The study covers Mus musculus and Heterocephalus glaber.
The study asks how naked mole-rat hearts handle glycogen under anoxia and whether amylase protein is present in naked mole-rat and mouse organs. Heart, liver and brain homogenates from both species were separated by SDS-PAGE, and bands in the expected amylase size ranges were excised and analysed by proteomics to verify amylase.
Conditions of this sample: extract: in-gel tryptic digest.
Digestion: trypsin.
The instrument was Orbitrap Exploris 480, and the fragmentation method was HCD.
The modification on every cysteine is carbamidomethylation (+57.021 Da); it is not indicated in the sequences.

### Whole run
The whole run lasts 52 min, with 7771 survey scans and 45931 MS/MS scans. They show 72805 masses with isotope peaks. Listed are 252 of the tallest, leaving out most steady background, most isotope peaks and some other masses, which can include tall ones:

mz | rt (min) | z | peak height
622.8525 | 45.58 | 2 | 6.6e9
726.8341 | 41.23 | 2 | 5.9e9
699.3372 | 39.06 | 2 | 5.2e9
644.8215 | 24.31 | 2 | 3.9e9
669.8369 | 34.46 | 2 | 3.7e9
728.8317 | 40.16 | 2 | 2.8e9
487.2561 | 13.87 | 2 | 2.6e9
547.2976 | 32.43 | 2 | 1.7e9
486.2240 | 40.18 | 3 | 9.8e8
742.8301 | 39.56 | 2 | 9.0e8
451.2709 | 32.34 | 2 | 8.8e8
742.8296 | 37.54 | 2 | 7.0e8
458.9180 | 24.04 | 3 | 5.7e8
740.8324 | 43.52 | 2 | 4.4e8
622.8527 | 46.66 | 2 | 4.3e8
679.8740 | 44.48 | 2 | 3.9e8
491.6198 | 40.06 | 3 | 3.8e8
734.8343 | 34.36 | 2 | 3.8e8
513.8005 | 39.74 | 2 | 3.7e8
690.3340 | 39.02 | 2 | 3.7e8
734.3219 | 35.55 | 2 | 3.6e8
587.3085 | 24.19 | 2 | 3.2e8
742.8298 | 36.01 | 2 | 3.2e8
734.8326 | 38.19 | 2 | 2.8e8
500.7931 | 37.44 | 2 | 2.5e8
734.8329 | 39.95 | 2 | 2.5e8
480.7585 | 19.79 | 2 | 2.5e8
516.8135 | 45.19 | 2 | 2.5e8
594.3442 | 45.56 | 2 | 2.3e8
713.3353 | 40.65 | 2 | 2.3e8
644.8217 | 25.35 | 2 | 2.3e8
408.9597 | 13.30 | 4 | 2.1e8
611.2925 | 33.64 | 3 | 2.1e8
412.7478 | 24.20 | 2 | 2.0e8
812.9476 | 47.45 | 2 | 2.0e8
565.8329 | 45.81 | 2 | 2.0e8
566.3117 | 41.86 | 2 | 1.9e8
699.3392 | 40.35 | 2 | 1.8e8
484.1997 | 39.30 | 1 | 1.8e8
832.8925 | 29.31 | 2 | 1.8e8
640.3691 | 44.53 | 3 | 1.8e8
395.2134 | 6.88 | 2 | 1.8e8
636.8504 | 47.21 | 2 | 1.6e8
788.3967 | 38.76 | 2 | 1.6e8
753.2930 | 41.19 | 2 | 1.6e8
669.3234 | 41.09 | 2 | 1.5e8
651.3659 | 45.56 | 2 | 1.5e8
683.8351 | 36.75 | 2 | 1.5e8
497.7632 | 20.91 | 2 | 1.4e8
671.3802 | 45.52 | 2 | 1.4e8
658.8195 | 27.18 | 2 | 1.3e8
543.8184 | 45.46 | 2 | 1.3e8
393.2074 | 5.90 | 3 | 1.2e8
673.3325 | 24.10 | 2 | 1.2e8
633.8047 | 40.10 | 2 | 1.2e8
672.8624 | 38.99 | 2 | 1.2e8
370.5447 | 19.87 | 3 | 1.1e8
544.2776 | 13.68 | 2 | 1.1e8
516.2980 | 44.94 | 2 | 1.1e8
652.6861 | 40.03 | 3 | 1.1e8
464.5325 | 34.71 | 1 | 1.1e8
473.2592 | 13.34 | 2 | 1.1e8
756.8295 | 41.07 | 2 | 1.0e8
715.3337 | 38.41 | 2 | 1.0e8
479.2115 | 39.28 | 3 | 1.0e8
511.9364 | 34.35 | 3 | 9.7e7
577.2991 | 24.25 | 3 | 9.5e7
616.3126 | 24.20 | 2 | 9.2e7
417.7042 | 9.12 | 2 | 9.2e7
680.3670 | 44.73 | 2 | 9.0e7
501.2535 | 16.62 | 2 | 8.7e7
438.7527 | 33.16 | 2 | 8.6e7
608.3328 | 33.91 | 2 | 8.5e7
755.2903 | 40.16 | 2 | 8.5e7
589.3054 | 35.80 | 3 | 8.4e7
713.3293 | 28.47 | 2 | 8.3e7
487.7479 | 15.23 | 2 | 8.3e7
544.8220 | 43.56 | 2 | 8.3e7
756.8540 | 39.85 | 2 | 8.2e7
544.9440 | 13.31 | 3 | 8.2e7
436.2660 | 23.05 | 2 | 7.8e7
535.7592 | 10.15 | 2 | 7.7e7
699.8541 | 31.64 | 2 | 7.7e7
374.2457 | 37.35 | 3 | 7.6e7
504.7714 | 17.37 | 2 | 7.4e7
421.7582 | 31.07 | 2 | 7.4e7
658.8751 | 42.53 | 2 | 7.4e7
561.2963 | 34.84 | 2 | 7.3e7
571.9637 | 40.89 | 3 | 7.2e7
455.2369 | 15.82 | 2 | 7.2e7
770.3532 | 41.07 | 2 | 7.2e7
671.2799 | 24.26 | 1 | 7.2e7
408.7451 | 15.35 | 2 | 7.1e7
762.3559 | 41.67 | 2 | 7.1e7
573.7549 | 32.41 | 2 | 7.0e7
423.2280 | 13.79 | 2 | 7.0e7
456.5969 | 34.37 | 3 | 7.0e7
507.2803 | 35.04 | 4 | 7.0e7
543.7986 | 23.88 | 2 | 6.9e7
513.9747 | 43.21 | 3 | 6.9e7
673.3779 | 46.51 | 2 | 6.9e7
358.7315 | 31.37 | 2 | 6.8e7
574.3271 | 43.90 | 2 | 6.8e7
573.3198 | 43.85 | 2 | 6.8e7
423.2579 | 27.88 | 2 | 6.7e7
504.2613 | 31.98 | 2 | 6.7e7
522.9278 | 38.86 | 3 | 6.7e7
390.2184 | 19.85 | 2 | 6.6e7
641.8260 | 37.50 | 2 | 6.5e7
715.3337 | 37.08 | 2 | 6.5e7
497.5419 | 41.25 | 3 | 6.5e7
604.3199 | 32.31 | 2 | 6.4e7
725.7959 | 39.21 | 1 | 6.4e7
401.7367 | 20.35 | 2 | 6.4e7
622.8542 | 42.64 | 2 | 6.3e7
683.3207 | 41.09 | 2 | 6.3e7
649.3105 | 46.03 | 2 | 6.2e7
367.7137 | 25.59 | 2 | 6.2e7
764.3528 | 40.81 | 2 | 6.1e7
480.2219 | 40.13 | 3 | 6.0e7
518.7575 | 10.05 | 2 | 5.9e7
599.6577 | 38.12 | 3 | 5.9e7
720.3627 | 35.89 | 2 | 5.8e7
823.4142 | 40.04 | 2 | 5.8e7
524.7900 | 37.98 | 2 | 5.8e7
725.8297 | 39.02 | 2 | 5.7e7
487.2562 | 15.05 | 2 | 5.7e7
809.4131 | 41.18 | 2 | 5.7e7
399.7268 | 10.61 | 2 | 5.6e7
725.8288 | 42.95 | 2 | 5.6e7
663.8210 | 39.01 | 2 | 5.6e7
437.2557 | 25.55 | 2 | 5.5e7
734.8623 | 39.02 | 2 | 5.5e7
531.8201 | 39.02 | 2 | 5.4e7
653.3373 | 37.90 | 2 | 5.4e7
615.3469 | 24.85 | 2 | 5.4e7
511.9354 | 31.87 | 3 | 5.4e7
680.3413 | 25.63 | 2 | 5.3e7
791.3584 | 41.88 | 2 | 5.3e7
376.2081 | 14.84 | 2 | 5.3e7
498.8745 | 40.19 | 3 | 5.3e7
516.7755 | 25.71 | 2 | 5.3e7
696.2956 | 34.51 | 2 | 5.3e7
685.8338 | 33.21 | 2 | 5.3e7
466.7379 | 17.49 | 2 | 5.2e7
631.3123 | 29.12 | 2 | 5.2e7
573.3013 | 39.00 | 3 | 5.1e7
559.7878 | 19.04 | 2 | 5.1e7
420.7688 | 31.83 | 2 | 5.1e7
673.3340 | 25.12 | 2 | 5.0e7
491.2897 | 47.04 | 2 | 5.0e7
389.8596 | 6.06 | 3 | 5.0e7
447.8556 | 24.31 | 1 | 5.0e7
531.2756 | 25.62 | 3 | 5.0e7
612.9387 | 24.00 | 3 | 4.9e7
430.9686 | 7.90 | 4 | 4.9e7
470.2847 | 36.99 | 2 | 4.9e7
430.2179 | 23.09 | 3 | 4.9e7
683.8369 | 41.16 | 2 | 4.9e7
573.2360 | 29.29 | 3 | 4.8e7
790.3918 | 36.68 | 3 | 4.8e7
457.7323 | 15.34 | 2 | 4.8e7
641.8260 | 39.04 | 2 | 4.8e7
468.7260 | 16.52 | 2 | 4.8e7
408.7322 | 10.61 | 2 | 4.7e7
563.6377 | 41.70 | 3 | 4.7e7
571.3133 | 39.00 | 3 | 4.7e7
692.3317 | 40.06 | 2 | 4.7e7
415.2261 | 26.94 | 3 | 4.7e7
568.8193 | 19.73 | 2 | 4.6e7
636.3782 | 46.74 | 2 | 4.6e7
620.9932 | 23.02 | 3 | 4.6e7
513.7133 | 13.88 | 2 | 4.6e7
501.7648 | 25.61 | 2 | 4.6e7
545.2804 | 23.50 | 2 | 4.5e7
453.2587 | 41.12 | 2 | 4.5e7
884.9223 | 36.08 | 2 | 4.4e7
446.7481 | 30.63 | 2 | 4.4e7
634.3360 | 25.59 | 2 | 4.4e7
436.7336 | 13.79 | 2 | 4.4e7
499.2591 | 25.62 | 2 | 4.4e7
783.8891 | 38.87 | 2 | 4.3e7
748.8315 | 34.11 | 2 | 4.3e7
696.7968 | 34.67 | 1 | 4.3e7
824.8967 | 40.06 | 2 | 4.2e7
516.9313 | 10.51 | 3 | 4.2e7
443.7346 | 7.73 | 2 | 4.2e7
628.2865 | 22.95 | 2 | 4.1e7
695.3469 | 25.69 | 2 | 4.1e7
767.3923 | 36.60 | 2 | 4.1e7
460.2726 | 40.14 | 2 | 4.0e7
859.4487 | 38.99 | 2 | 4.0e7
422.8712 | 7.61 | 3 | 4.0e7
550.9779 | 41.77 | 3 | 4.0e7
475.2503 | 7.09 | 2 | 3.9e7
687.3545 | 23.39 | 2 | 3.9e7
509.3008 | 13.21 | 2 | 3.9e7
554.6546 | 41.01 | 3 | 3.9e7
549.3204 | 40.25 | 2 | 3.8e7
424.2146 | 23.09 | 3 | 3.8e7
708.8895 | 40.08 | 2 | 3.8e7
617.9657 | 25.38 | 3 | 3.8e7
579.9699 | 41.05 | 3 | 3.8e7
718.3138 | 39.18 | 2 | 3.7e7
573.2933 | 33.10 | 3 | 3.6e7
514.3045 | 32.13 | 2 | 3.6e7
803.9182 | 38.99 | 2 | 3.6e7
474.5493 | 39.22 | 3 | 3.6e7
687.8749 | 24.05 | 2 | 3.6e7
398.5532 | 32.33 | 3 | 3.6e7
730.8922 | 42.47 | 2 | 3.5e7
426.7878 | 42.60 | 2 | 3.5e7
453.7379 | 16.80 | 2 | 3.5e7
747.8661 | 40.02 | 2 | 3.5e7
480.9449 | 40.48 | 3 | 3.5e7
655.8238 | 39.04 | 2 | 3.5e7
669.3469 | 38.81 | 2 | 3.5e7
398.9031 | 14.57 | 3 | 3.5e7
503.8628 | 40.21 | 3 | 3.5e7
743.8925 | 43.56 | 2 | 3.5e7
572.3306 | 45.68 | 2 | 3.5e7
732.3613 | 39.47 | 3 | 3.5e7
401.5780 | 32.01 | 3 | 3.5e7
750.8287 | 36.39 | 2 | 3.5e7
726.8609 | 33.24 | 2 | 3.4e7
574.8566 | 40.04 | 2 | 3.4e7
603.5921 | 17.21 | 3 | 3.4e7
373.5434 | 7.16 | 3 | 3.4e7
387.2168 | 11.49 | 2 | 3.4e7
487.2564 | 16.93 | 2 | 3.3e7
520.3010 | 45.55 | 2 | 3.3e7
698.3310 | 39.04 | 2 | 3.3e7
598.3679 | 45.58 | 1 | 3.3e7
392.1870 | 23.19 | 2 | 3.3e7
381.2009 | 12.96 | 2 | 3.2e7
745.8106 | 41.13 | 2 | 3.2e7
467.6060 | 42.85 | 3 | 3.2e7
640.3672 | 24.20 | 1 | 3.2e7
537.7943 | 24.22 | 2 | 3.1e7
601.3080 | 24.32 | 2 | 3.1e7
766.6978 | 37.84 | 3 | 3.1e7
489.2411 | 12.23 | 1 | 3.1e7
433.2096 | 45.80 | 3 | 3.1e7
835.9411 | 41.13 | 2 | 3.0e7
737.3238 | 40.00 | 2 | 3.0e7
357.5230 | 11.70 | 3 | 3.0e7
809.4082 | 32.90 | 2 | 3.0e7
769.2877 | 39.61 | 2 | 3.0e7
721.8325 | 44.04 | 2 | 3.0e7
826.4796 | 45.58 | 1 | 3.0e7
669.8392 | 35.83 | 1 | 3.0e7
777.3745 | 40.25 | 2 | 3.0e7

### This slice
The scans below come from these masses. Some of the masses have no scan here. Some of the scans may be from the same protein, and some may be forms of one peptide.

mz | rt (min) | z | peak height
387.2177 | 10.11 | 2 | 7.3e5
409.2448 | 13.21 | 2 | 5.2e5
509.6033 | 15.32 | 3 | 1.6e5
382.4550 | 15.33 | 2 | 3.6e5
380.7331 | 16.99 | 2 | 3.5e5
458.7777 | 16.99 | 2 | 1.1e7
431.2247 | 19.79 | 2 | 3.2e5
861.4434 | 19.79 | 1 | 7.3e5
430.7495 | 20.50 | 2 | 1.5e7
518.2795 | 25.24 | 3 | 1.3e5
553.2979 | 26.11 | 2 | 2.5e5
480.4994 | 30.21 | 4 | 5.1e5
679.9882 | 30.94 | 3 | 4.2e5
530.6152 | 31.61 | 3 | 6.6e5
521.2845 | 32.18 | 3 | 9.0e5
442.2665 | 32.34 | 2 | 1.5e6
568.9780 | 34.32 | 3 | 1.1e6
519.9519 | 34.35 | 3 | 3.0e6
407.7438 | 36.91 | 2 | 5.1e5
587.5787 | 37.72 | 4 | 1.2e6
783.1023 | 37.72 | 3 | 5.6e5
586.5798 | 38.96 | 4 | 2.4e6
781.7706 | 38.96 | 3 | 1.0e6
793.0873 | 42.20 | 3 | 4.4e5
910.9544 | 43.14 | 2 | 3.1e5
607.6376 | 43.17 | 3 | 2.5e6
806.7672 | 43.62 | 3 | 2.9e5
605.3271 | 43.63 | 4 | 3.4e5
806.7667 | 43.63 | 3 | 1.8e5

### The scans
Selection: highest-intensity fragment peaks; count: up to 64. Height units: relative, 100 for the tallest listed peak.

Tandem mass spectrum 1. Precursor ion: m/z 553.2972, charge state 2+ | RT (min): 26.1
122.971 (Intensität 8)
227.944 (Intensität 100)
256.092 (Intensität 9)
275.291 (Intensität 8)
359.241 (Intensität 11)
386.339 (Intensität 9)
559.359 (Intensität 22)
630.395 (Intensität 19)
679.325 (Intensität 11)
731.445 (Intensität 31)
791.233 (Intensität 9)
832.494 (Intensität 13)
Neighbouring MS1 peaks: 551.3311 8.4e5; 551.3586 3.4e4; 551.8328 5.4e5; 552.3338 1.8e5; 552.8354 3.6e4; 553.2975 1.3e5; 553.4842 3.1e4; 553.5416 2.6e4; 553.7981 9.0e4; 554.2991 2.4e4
Match: DGTTTATVLAR [0.99]
Peak assignments: y3 = 359.24; y5 = 559.36; y6 = 630.40; y7 = 731.45; y8 = 832.49; b3-H2O = 256.09

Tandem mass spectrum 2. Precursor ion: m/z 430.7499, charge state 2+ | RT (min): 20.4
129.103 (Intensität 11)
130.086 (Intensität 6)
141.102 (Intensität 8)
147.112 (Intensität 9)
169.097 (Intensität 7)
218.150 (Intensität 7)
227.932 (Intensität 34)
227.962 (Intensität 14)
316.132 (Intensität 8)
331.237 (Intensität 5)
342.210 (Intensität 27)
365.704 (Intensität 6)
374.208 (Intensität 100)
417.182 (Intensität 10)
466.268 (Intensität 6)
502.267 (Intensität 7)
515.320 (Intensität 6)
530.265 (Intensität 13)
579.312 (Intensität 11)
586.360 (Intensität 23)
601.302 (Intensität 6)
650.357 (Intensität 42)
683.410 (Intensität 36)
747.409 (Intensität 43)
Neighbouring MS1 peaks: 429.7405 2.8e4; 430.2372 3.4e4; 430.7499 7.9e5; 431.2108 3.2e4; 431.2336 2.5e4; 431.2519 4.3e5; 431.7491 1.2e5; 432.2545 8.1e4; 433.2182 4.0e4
Match: IPAM[Oxidation]TIAK [0.95]
Peak assignments: y1 = 147.11; y2 = 218.15; y3 = 331.24; y5 = 579.31; y6 = 650.36; y7 = 747.41; y7++ = 374.21; b5 = 530.27; y1-H2O = 129.10; y1-NH3 = 130.09; y5-CH4SO = 515.32; y6-CH4SO = 586.36; y7-CH4SO = 683.41; y7-CH4SO++ = 342.21; b5-CH4SO = 466.27; a5 = 502.27; int. PA-CO = 141.10; int. PA = 169.10; int. PAM[Oxidation] = 316.13; int. PAM[Oxidation]T = 417.18; int. PAM[Oxidation]TIA = 601.30

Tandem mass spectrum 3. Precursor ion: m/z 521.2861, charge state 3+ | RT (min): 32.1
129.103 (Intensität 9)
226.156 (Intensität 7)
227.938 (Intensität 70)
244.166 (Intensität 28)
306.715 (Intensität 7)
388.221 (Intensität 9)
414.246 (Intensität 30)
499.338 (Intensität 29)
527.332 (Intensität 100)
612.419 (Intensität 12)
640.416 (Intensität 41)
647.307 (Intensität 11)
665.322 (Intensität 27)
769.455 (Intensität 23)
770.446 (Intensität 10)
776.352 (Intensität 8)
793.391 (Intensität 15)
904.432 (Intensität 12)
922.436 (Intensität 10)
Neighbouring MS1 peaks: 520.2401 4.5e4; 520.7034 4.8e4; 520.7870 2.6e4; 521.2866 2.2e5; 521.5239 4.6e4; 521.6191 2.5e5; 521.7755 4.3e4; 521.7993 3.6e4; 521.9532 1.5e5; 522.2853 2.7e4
Match: GRTVIIEQSW[Trp->Kynurenin]GSPK [0.85]
Peak assignments: y2 = 244.17; y4 = 388.22; y6 = 665.32; y7 = 793.39; y8 = 922.44; b4 = 414.25; b5 = 527.33; b6 = 640.42; b7 = 769.46; y1-H2O = 129.10; y2-H2O = 226.16; y6-H2O = 647.31; y7-NH3 = 776.35; y8-H2O = 904.43; a5 = 499.34; a6 = 612.42

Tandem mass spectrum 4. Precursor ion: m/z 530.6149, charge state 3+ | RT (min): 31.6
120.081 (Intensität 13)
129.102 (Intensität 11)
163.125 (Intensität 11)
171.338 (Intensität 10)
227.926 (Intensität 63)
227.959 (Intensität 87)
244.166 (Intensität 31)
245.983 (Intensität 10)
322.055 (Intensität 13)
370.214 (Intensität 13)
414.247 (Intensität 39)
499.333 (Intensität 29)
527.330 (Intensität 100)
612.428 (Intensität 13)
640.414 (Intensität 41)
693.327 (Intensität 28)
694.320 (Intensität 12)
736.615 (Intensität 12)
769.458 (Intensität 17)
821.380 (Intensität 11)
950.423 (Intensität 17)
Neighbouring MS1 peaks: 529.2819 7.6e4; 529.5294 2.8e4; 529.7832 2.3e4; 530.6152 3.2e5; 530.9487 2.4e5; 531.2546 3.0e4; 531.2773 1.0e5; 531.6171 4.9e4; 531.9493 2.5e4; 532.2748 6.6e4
Match: GRTVIIEQSW[Dioxidation]GSPK [0.40]
Peak assignments: y2 = 244.17; y6 = 693.33; y7 = 821.38; y8 = 950.42; b4 = 414.25; b5 = 527.33; b6 = 640.41; b7 = 769.46; y1-H2O = 129.10; a5 = 499.33

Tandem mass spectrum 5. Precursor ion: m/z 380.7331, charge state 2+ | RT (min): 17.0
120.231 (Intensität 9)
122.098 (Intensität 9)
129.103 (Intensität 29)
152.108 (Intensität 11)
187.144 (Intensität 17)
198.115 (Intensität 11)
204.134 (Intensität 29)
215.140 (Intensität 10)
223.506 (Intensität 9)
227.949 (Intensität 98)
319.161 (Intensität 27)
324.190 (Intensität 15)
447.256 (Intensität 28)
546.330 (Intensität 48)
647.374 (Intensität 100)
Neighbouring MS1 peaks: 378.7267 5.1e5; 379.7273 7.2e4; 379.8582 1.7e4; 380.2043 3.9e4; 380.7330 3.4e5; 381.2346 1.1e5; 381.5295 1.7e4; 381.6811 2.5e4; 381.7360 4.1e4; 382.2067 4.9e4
Match: ITVKDGK [0.99]
Peak assignments: y2 = 204.13; y3 = 319.16; y4 = 447.26; y5 = 546.33; y6 = 647.37; y6++ = 324.19; b2 = 215.14; y1-H2O = 129.10; a2 = 187.14

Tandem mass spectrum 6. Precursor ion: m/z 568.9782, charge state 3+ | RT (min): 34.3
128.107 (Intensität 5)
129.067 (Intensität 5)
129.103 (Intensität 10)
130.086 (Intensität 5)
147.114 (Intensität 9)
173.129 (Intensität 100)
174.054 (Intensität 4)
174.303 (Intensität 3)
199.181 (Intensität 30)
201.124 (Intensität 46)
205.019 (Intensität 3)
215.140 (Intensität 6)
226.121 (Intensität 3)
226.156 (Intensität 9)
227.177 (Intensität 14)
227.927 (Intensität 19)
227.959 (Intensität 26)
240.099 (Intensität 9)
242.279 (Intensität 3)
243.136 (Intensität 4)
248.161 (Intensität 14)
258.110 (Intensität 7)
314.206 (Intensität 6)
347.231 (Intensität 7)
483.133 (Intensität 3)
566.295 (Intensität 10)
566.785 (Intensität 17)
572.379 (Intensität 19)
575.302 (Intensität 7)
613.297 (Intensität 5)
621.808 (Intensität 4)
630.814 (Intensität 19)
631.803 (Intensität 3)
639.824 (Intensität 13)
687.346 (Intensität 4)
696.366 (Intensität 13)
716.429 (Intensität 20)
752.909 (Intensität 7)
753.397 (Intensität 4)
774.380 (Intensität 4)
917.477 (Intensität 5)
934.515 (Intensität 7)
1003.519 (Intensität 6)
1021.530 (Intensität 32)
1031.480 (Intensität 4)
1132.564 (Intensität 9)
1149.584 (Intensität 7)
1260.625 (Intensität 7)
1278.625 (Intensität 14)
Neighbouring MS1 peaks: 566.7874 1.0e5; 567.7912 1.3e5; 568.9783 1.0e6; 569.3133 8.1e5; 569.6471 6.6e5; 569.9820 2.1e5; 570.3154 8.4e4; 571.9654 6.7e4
Match: TVIIEQSW[Dioxidation]GSPKVTK [0.90]
Peak assignments: y1 = 147.11; y2 = 248.16; y3 = 347.23; y5 = 572.38; y7 = 716.43; y8 = 934.52; y9 = 1021.53; y10 = 1149.58; y10++ = 575.30; y11 = 1278.63; y11++ = 639.82; y12++ = 696.37; y13++ = 752.91; b2 = 201.12; b3 = 314.21; y1-H2O = 129.10; y1-NH3 = 130.09; y8-NH3 = 917.48; y9-H2O = 1003.52; y10-NH3 = 1132.56; y10-H2O++ = 566.30; y10-NH3++ = 566.79; y11-H2O = 1260.63; y11-H2O++ = 630.81; y12-H2O++ = 687.35; a2 = 173.13; int. II-CO = 199.18; int. IE-CO = 215.14; int. PK = 226.16; int. II = 227.18; int. EQ-H2O = 240.10; int. IE = 243.14; int. EQ = 258.11

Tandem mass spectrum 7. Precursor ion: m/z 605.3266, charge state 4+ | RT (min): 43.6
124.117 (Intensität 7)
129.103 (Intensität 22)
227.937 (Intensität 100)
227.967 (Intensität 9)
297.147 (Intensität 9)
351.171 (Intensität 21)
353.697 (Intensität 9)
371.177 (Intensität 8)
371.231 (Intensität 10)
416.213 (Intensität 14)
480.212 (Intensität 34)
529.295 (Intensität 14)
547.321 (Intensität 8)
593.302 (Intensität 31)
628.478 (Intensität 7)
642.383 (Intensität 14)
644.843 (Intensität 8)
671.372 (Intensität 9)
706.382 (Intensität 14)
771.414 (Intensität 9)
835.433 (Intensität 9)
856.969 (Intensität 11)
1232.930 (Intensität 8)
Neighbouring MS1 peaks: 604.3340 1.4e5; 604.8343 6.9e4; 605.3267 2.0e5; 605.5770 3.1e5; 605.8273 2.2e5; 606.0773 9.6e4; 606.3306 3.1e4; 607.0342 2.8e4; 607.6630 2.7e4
Match: GVITVKDGKTLNDELEIIEGM[Oxidation]K [0.90]
Peak assignments: y3 = 351.17; y4 = 480.21; y5 = 593.30; y5++ = 297.15; y6 = 706.38; y6++ = 353.70; y7 = 835.43; b4 = 371.23; b13++ = 671.37; b16++ = 856.97; y4-CH4SO = 416.21; y6-CH4SO = 642.38; a2 = 129.10

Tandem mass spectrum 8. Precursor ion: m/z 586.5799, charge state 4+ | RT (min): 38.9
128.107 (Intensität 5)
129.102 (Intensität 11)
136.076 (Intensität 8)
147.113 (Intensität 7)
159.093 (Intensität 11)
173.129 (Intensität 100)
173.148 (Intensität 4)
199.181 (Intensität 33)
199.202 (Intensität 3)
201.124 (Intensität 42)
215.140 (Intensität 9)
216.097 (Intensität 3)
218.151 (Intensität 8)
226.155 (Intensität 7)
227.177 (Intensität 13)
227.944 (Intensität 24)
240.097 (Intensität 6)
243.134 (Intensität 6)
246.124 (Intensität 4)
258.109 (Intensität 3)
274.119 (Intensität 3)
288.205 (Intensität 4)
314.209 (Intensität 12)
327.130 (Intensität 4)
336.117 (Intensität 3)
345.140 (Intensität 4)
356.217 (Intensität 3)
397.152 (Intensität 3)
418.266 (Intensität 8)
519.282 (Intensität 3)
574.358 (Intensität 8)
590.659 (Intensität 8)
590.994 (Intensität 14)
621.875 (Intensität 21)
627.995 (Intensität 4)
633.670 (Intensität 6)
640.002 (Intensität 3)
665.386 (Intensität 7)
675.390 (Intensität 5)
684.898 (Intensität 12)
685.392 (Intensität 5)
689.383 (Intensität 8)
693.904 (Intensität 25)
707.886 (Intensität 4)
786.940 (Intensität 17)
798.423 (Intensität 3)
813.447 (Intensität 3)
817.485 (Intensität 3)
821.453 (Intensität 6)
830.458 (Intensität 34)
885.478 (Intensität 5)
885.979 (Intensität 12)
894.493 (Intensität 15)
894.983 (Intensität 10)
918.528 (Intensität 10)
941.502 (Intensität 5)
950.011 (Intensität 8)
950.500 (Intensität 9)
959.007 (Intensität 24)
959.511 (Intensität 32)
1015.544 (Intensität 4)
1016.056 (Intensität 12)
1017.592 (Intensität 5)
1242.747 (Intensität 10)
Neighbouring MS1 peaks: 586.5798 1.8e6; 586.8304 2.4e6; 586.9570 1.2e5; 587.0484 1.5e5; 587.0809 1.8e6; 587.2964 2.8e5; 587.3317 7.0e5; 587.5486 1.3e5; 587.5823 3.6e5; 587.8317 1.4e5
Relative to scan 6, the neutral mass is about 638.38 Da heavier. Shared peaks include scan 6's b2, b3 and y1. Shifted by that mass, divided by the ion's charge: that scan's y10++ to 894.49 (y17++ here), y11++ to 959.01 (y18++ here), y12++ to 1015.54 (y19++ here).
Match: TVIIEQSWGSPKVTKDGVTVAK [0.99]
Peak assignments: y1 = 147.11; y2 = 218.15; y4 = 418.27; y6 = 574.36; y7 = 689.38; y8 = 817.49; y9 = 918.53; y10 = 1017.59; y12 = 1242.75; y12++ = 621.88; y13++ = 665.39; y14++ = 693.90; y15++ = 786.94; y16++ = 830.46; y17++ = 894.49; y18++ = 959.01; y19++ = 1015.54; b2 = 201.12; b3 = 314.21; b16++ = 885.48; b16+++ = 590.66; y1-H2O = 129.10; y14-H2O++ = 684.90; y14-NH3++ = 685.39; y16-H2O++ = 821.45; y17-NH3++ = 885.98; y18-H2O++ = 950.01; y18-NH3++ = 950.50; a2 = 173.13; int. II-CO = 199.18; int. IE-CO = 215.14; int. QS = 216.10; int. PK = 226.16; int. II = 227.18; int. EQ-H2O = 240.10; int. IE = 243.13; int. SW-CO = 246.12; int. EQ = 258.11; int. SW = 274.12; int. EQS-H2O = 327.13; int. EQS = 345.14; int. IIE = 356.22; W immonium = 159.09; b16+++ iso1 = 590.99; y18++ iso1 = 959.51

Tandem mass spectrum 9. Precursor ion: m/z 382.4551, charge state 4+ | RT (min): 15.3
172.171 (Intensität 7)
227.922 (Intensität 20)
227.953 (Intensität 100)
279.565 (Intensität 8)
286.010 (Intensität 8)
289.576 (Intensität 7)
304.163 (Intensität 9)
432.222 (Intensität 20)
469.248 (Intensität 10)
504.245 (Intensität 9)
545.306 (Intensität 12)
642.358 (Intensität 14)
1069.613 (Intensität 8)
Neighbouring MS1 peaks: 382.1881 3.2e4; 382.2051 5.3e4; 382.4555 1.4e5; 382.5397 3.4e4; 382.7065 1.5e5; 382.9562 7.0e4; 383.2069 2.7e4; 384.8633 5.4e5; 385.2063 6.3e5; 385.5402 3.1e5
Match: LQDRDKEPLQER [0.90]
Peak assignments: y2 = 304.16; y3 = 432.22; y4 = 545.31; y5 = 642.36

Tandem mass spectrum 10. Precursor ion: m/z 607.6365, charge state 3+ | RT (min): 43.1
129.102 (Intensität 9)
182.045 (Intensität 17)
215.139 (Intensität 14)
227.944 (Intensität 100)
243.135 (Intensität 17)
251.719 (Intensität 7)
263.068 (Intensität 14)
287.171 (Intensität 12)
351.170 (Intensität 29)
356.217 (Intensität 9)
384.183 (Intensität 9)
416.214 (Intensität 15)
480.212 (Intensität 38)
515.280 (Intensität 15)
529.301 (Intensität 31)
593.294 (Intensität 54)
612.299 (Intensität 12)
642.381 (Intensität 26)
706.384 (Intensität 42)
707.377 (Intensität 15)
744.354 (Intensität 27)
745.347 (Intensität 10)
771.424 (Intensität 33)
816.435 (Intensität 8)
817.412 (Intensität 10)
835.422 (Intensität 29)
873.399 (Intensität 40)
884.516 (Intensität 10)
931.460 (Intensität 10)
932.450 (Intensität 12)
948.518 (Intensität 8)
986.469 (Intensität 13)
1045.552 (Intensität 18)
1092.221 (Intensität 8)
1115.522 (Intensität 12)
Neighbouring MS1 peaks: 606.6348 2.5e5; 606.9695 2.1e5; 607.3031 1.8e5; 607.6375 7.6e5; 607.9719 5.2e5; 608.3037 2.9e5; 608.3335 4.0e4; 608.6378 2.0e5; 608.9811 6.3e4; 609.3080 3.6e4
Against scan 7, the neutral mass is about 597.39 Da lighter. The peaks in common include that scan's y3, y4, y5, y6 and y7.
Match: DGKTLNDELEIIEGM[Oxidation]K [0.99]
Peak assignments: y3 = 351.17; y4 = 480.21; y5 = 593.29; y6 = 706.38; y7 = 835.42; y8 = 948.52; b5 = 515.28; b7 = 744.35; b8 = 873.40; b9 = 986.47; b10 = 1115.52; y1-H2O = 129.10; y3-CH4SO = 287.17; y4-CH4SO = 416.21; y5-CH4SO = 529.30; y6-CH4SO = 642.38; y7-CH4SO = 771.42; y7-H2O = 817.41; b4-H2O = 384.18; b6-NH3 = 612.30; int. TL = 215.14; int. EL = 243.14; int. LEI = 356.22

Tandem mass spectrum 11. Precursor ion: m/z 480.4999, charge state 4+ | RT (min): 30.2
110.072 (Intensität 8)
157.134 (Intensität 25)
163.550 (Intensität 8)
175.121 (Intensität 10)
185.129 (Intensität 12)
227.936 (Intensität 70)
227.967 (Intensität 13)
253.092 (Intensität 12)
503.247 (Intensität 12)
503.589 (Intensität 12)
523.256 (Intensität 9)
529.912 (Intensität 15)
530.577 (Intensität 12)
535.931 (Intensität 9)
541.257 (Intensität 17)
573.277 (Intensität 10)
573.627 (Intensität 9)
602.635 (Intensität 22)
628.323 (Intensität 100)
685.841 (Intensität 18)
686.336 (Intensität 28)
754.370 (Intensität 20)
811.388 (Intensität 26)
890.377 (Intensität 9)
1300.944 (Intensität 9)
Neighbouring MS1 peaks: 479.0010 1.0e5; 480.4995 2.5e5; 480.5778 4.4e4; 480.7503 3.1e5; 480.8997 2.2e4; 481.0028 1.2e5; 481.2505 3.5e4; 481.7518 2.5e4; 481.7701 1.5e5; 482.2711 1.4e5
Match: LAINHDPLERADEAQAR [0.99]
Peak assignments: y1 = 175.12; y9++ = 523.26; y11++ = 628.32; y12++ = 685.84; y13++ = 754.37; y13+++ = 503.25; y14++ = 811.39; y14+++ = 541.26; y16+++ = 602.64; b2 = 185.13; a2 = 157.13; int. HD = 253.09; H immonium = 110.07

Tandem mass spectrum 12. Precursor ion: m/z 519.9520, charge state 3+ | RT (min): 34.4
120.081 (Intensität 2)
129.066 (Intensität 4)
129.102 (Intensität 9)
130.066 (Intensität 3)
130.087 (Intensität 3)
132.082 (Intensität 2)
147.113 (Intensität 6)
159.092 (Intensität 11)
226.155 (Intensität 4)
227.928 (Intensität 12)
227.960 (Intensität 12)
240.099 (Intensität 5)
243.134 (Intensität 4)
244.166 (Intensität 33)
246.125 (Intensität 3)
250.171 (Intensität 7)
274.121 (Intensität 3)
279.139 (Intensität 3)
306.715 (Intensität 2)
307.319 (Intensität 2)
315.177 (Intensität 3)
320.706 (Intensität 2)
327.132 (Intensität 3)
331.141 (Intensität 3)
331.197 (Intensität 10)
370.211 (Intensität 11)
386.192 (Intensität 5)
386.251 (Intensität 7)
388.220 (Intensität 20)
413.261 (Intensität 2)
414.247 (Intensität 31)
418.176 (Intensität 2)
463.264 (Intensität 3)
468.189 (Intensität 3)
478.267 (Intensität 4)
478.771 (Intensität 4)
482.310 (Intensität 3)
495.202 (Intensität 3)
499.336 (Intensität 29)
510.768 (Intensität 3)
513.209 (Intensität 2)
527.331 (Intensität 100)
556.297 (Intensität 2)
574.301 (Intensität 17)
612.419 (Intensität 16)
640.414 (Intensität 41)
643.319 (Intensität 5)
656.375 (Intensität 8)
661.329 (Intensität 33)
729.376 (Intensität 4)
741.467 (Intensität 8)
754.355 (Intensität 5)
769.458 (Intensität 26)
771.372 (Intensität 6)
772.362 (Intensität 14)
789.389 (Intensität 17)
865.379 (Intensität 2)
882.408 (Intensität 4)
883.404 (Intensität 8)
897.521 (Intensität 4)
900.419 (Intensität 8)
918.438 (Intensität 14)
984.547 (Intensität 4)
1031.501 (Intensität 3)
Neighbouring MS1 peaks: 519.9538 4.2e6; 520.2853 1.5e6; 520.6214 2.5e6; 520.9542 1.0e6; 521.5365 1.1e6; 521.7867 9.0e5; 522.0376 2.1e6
Relative to scan 3, the neutral mass is about 4.00 Da lighter. Shared peaks include scan 3's b4, b5, b6, b7, y2 and y4. Moved by the same mass: that scan's y6 to 661.33, y7 to 789.39, y8 to 918.44.
Match: GRTVIIEQSWGSPK [0.99]
Peak assignments: y1 = 147.11; y2 = 244.17; y3 = 331.20; y4 = 388.22; y5 = 574.30; y6 = 661.33; y7 = 789.39; y8 = 918.44; b3 = 315.18; b4 = 414.25; b5 = 527.33; b6 = 640.41; b6++ = 320.71; b7 = 769.46; b8 = 897.52; b9 = 984.55; y1-H2O = 129.10; y1-NH3 = 130.09; y2-H2O = 226.16; y4-H2O = 370.21; y5-NH3++ = 279.14; y6-H2O = 643.32; y7-H2O = 771.37; y7-NH3 = 772.36; y7-H2O++ = 386.19; y8-H2O = 900.42; a4 = 386.25; a5 = 499.34; a6 = 612.42; a7 = 741.47; int. IE = 243.13; int. SW-CO = 246.13; int. SW = 274.12; int. SWG = 331.14; int. SWGS = 418.18; W immonium = 159.09

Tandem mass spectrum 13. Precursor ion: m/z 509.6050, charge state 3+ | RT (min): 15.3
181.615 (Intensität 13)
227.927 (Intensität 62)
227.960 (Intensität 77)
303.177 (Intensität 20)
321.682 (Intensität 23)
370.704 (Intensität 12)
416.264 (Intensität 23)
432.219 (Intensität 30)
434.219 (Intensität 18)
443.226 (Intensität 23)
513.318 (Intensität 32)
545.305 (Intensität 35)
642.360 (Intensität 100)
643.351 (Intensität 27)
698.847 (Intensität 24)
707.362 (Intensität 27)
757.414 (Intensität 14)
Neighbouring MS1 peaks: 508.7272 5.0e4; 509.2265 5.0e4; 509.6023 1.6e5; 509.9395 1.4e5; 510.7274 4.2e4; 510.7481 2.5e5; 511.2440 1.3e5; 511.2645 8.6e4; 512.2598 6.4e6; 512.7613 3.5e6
Same neutral mass as scan 9, in a different charge state and at about the same time. Shared peaks include scan 9's y3, y4 and y5.
Match: LQDRDKEPLQER [0.80]
Peak assignments: y3 = 432.22; y4 = 545.31; y5 = 642.36; y5++ = 321.68; y11++ = 707.36; b7++ = 443.23; y11-NH3++ = 698.85; b7-H2O++ = 434.22

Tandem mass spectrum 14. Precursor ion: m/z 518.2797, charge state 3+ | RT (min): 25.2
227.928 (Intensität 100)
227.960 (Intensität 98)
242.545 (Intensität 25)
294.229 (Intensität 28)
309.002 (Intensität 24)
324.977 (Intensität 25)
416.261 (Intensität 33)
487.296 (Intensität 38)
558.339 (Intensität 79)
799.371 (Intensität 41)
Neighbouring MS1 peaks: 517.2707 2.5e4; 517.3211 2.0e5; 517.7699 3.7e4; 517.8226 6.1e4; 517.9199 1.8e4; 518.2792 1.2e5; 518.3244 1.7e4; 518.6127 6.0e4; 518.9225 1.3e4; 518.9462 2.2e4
Match: QGEREAAGPVAAAVAR [0.90]
Peak assignments: y4 = 416.26; y5 = 487.30; y6 = 558.34; b8 = 799.37

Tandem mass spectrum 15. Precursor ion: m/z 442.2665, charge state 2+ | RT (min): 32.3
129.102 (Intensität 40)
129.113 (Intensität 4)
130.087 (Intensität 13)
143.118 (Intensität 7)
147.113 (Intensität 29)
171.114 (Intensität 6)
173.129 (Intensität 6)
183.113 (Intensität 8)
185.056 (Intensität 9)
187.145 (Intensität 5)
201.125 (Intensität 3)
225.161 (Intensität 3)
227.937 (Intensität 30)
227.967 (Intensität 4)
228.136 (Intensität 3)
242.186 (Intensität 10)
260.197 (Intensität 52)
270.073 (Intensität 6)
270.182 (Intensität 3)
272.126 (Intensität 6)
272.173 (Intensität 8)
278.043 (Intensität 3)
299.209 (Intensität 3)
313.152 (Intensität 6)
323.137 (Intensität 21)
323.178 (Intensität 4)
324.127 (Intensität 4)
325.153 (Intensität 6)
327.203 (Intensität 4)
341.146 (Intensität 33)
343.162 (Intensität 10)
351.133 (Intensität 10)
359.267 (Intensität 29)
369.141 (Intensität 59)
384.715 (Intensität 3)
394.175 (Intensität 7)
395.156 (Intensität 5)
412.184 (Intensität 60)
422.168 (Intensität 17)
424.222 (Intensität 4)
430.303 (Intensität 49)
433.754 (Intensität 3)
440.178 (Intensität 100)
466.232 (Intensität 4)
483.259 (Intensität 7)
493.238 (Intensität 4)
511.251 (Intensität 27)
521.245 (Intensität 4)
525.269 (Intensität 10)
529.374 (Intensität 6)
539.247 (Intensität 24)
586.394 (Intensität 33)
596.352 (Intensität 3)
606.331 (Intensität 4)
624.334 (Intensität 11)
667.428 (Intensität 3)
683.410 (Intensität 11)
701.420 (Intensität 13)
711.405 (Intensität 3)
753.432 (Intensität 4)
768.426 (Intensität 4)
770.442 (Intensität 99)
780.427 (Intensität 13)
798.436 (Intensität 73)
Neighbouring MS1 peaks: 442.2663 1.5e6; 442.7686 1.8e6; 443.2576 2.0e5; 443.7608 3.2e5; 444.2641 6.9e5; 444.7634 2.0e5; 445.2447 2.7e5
Match: LS[Dehydrated]DGVAVLK [0.85]
Peak assignments: y1 = 147.11; y2 = 260.20; y3 = 359.27; y4 = 430.30; y5 = 529.37; y6 = 586.39; y7 = 701.42; y8 = 770.44; b2 = 183.11; b6 = 525.27; b7 = 624.33; y1-H2O = 129.10; y1-NH3 = 130.09; y2-H2O = 242.19; y7-H2O = 683.41; b7-H2O = 606.33; precursor-NH3++ = 433.75; int. GVA = 228.14; int. VAV = 270.18; int. DGV = 272.13; int. GVAV = 327.20; int. S[Dehydrated]DGV = 341.15; int. DGVA = 343.16

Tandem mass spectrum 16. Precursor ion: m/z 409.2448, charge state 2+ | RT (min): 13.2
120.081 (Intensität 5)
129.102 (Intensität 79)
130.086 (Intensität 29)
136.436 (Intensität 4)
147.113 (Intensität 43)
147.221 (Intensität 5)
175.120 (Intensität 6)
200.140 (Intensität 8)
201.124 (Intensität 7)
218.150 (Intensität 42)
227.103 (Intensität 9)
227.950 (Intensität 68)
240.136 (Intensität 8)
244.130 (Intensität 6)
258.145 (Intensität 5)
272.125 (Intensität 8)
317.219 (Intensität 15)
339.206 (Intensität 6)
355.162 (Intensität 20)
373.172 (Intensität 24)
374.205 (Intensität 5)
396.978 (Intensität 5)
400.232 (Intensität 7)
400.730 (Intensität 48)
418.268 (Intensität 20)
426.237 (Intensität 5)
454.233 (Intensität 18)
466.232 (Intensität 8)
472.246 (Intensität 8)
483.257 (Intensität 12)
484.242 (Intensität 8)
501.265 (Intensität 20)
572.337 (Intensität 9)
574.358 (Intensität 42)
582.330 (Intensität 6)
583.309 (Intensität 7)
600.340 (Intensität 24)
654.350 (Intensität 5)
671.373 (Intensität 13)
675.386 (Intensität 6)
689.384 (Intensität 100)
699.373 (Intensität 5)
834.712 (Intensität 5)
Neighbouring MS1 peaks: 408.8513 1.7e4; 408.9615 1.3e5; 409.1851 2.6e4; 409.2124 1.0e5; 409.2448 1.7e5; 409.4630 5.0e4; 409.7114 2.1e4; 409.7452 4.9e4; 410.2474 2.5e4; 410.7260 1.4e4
Against scan 8, this peptide measures about 1525.82 Da lighter. The peaks in common include scan 8's y1, y2, y4, y6 and y7.
Match: KDGVTVAK [0.99]
Peak assignments: y1 = 147.11; y2 = 218.15; y3 = 317.22; y4 = 418.27; y6 = 574.36; y7 = 689.38; b2 = 244.13; b5 = 501.27; b6 = 600.34; b7 = 671.37; y1-H2O = 129.10; y1-NH3 = 130.09; y2-H2O = 200.14; y2-NH3 = 201.12; b2-NH3 = 227.10; b5-H2O = 483.26; b5-NH3 = 484.24; b6-H2O = 582.33; b6-NH3 = 583.31; b7-NH3 = 654.35; a6 = 572.34; precursor-NH3++ = 400.73; int. GVT-H2O = 240.14; int. GVT = 258.15; int. DGV = 272.13; int. DGVT = 373.17

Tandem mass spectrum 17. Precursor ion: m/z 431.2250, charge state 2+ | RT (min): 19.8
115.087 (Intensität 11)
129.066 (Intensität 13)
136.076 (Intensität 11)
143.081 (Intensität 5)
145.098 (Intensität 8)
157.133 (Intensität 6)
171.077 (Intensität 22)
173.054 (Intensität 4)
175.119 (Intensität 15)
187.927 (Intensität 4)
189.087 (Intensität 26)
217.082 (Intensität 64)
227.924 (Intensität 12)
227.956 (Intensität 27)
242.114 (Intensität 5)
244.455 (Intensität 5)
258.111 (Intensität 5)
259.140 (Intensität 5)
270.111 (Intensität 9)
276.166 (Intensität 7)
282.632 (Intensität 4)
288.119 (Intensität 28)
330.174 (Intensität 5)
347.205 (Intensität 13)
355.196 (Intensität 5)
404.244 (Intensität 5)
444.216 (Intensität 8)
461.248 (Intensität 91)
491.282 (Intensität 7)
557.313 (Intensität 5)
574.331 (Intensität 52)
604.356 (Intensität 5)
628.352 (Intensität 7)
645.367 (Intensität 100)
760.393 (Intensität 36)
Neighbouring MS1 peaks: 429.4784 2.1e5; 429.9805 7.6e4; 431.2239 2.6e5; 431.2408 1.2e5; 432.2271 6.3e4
Match: TDALNATR [0.99]
Peak assignments: y1 = 175.12; y2 = 276.17; y3 = 347.21; y4 = 461.25; y5 = 574.33; y6 = 645.37; y7 = 760.39; b2 = 217.08; b3 = 288.12; y2-NH3 = 259.14; y3-NH3 = 330.17; y4-NH3 = 444.22; b3-H2O = 270.11; a2 = 189.09

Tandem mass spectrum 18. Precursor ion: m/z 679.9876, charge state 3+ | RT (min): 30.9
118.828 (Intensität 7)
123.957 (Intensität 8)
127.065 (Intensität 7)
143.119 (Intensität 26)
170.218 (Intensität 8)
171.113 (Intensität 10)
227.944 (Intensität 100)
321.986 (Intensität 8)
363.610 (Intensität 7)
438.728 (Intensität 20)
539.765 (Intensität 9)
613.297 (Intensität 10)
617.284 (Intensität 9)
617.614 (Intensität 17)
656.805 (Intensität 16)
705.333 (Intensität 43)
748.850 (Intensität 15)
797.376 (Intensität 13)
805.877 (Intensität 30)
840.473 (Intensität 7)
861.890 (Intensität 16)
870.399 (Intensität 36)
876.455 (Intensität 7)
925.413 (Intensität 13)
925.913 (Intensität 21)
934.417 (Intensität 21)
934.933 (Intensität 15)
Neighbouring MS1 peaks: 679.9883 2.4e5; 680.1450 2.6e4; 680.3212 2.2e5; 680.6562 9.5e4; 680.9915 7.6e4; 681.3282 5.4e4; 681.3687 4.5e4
Match: AVQENSPSFSDLSESRER [0.99]
Peak assignments: y7 = 876.46; y7++ = 438.73; y9++ = 539.77; y10++ = 613.30; y11++ = 656.81; y12++ = 705.33; y13++ = 748.85; y14++ = 805.88; y15++ = 870.40; y16++ = 934.42; b2 = 171.11; y14-NH3++ = 797.38; y15-NH3++ = 861.89; y16-H2O++ = 925.41; y16-NH3++ = 925.91; a2 = 143.12

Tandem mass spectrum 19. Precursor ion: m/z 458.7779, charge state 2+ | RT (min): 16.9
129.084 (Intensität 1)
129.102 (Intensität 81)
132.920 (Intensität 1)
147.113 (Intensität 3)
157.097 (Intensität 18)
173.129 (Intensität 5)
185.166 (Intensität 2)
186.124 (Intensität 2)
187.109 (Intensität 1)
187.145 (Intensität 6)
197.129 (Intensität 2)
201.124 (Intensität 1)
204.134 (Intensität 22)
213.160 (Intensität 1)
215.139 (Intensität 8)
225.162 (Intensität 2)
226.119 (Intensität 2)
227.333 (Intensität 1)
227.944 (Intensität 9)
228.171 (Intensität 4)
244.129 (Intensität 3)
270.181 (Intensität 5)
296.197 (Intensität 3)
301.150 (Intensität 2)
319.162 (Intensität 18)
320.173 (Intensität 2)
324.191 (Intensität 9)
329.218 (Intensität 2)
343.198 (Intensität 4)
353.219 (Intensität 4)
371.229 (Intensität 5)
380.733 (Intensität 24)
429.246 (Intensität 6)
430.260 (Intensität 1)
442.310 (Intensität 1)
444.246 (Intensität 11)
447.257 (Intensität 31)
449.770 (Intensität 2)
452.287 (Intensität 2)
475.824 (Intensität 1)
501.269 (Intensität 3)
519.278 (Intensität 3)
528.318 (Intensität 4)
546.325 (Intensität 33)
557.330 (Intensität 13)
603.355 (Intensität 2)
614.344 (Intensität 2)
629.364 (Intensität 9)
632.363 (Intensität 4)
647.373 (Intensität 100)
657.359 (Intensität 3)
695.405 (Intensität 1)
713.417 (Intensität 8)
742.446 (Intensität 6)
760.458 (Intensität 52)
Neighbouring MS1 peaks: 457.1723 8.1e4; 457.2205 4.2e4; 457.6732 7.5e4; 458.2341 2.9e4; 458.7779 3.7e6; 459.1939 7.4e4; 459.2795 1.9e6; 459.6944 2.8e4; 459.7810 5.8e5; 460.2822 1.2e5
Against scan 5, this peptide measures about 156.09 Da heavier. The two peak together, so the shorter may have broken off the longer in the ion source. The peaks in common include that scan's y2, y3, y4, y5, y6 and y6++. Moved by the same mass: scan 5's b2 to 371.23 (b4 here).
Match: GVITVKDGK [0.99]
Peak assignments: y1 = 147.11; y2 = 204.13; y3 = 319.16; y4 = 447.26; y5 = 546.33; y6 = 647.37; y6++ = 324.19; y7 = 760.46; y7++ = 380.73; b2 = 157.10; b3 = 270.18; b4 = 371.23; b7 = 713.42; y2-H2O = 186.12; y2-NH3 = 187.11; y3-H2O = 301.15; y4-H2O = 429.25; y5-H2O = 528.32; y6-H2O = 629.36; y7-H2O = 742.45; b4-H2O = 353.22; b5-H2O = 452.29; b7-H2O = 695.41; a2 = 129.10; precursor-H2O++ = 449.77; int. TV-CO = 173.13; int. VI-CO = 185.17; int. IT-CO = 187.15; int. IT-H2O = 197.13; int. TV = 201.12; int. VI = 213.16; int. IT = 215.14; int. VK = 228.17; int. KD = 244.13; int. TVK = 329.22; int. VKD = 343.20; int. TVKD = 444.25

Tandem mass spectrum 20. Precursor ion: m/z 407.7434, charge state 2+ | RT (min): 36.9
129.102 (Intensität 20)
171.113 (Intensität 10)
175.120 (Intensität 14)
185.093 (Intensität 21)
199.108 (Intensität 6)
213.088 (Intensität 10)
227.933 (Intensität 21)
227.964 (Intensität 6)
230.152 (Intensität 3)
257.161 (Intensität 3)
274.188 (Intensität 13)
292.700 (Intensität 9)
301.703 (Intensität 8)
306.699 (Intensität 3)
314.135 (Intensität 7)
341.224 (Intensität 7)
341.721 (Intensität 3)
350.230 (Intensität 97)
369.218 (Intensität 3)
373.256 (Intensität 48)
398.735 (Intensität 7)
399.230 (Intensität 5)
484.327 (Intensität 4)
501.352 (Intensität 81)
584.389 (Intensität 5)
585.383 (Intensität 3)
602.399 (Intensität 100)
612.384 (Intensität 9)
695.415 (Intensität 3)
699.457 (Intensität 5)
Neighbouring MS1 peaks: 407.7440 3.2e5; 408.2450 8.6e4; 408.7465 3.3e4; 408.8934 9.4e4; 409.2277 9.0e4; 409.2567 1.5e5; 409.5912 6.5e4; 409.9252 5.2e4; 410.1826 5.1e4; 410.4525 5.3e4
Match: DPTKVVR [0.99]
Peak assignments: y1 = 175.12; y2 = 274.19; y3 = 373.26; y4 = 501.35; y5 = 602.40; y5++ = 301.70; y6 = 699.46; y6++ = 350.23; b2 = 213.09; b3 = 314.14; y2-NH3 = 257.16; y4-NH3 = 484.33; y5-H2O = 584.39; y5-H2O++ = 292.70; y6-H2O++ = 341.22; y6-NH3++ = 341.72; a2 = 185.09; precursor-H2O++ = 398.74; precursor-NH3++ = 399.23; int. PT-CO = 171.11; int. PT = 199.11; int. TK = 230.15

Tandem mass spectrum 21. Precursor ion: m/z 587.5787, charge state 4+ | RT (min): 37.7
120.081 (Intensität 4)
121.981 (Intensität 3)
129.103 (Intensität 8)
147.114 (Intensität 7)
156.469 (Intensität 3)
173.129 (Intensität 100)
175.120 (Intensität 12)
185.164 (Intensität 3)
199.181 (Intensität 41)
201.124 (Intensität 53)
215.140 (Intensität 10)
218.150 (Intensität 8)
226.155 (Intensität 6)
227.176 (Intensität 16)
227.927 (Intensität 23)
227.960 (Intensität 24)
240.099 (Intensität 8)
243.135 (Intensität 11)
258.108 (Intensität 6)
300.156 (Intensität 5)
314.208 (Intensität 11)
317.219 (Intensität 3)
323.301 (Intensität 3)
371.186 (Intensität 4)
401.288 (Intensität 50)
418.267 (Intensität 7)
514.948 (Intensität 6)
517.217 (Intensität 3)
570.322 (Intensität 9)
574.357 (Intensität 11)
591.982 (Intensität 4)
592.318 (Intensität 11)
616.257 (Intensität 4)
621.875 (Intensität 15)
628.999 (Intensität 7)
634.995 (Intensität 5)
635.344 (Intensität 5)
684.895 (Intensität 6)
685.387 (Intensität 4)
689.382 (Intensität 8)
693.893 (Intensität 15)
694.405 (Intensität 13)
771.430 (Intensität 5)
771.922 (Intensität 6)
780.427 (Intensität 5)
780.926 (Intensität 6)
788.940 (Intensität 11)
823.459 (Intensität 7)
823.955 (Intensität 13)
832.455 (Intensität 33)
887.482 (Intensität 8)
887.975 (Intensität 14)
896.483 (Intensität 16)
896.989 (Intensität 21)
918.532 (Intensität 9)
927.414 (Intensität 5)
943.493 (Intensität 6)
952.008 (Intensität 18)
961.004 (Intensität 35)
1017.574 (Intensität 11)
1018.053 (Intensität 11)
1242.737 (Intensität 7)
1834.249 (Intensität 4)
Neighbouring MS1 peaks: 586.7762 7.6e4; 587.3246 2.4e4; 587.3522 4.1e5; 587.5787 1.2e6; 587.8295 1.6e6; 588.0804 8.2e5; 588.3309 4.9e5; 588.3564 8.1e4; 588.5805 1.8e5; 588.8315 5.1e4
Compared with scan 8, the neutral mass is about 4.00 Da heavier. Recurring here: scan 8's y2, y4, y6, y7, y9, y12, y12++ and y14++. Moved by the same mass, divided by the ion's charge: scan 8's b16++ to 887.48, b16+++ to 591.98, y15++ to 788.94, y16++ to 832.46, y17++ to 896.48.
Match: TVIIEQSW[Trp->Kynurenin]GSPKVTKDGVTVAK [0.90]
Peak assignments: y1 = 147.11; y2 = 218.15; y3 = 317.22; y4 = 418.27; y6 = 574.36; y7 = 689.38; y9 = 918.53; y12 = 1242.74; y12++ = 621.88; y14++ = 693.89; y15++ = 788.94; y16++ = 832.46; y17++ = 896.48; y18++ = 961.00; b2 = 201.12; b3 = 314.21; b7 = 771.43; b16++ = 887.48; b16+++ = 591.98; y1-H2O = 129.10; y14-H2O++ = 684.90; y14-NH3++ = 685.39; y15-NH3++ = 780.43; y16-H2O++ = 823.46; y16-NH3++ = 823.96; y17-NH3++ = 887.98; y18-H2O++ = 952.01; b8-H2O = 943.49; a2 = 173.13; int. II-CO = 199.18; int. IE-CO = 215.14; int. PK = 226.16; int. II = 227.18; int. EQ-H2O = 240.10; int. IE = 243.14; int. EQ = 258.11; y15-NH3++ iso1 = 780.93; y17++ iso1 = 896.99

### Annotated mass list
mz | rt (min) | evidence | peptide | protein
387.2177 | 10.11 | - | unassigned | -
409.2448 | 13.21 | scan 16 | KDGVTVAK | Hspd1
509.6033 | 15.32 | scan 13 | LQDRDKEPLQER (uncertain) | Mypn, if the peptide is right
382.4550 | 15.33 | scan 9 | LQDRDKEPLQER | Mypn
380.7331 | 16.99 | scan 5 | ITVKDGK | Hspd1
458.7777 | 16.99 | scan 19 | GVITVKDGK | Hspd1
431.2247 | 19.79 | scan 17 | TDALNATR | Hspd1
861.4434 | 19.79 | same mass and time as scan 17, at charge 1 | TDALNATR | Hspd1
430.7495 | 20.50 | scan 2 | IPAM[Oxidation]TIAK | Hspd1
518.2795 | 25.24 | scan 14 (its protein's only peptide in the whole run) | QGEREAAGPVAAAVAR | Retreg1 (rests on one peptide)
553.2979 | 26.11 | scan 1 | DGTTTATVLAR | Hspd1
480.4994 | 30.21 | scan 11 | LAINHDPLERADEAQAR | Mypn
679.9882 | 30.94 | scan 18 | AVQENSPSFSDLSESRER | Mypn
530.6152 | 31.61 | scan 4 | GRTVIIEQSW[Dioxidation]GSPK (only a guess) | Hspd1, if the peptide is right
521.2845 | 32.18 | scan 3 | GRTVIIEQSW[Trp->Kynurenin]GSPK | Hspd1
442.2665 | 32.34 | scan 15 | LS[Dehydrated]DGVAVLK | Hspd1
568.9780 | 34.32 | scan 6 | TVIIEQSW[Dioxidation]GSPKVTK | Hspd1
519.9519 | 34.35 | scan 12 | GRTVIIEQSWGSPK | Hspd1
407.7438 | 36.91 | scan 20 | DPTKVVR | Hspd1
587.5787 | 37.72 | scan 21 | TVIIEQSW[Trp->Kynurenin]GSPKVTKDGVTVAK | Hspd1
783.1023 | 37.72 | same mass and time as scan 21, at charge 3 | TVIIEQSW[Trp->Kynurenin]GSPKVTKDGVTVAK | Hspd1
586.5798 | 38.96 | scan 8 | TVIIEQSWGSPKVTKDGVTVAK | Hspd1
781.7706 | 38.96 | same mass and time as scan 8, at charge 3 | TVIIEQSWGSPKVTKDGVTVAK | Hspd1
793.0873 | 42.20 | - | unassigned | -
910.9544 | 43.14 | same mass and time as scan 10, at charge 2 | DGKTLNDELEIIEGM[Oxidation]K | Hspd1
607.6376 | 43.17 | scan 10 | DGKTLNDELEIIEGM[Oxidation]K | Hspd1
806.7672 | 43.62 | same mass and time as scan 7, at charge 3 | GVITVKDGKTLNDELEIIEGM[Oxidation]K | Hspd1
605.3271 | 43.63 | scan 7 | GVITVKDGKTLNDELEIIEGM[Oxidation]K | Hspd1
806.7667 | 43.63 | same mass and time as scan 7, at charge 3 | GVITVKDGKTLNDELEIIEGM[Oxidation]K | Hspd1

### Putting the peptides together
- Scans 1, 2, 3, 5, 6, 7, 8, 10, 12, 15, 16, 17, 19, 20 and 21: 13 peptides of 60 kDa heat shock protein, mitochondrial (Hspd1, P63038, Mus musculus). These scans cover residues 59-82, 111-121, 197-218, 397-405, 422-429, 474-481 and 520-526 of its 573 residues. Scan 4 may belong here too.
- Scans 9, 11 and 18: 3 peptides of Myopalladin (Mypn, A0AAX6SYS4, Heterocephalus glaber). These scans cover residues 89-105, 193-210 and 1103-1114 of its 1364 residues. Scan 13 may belong here too.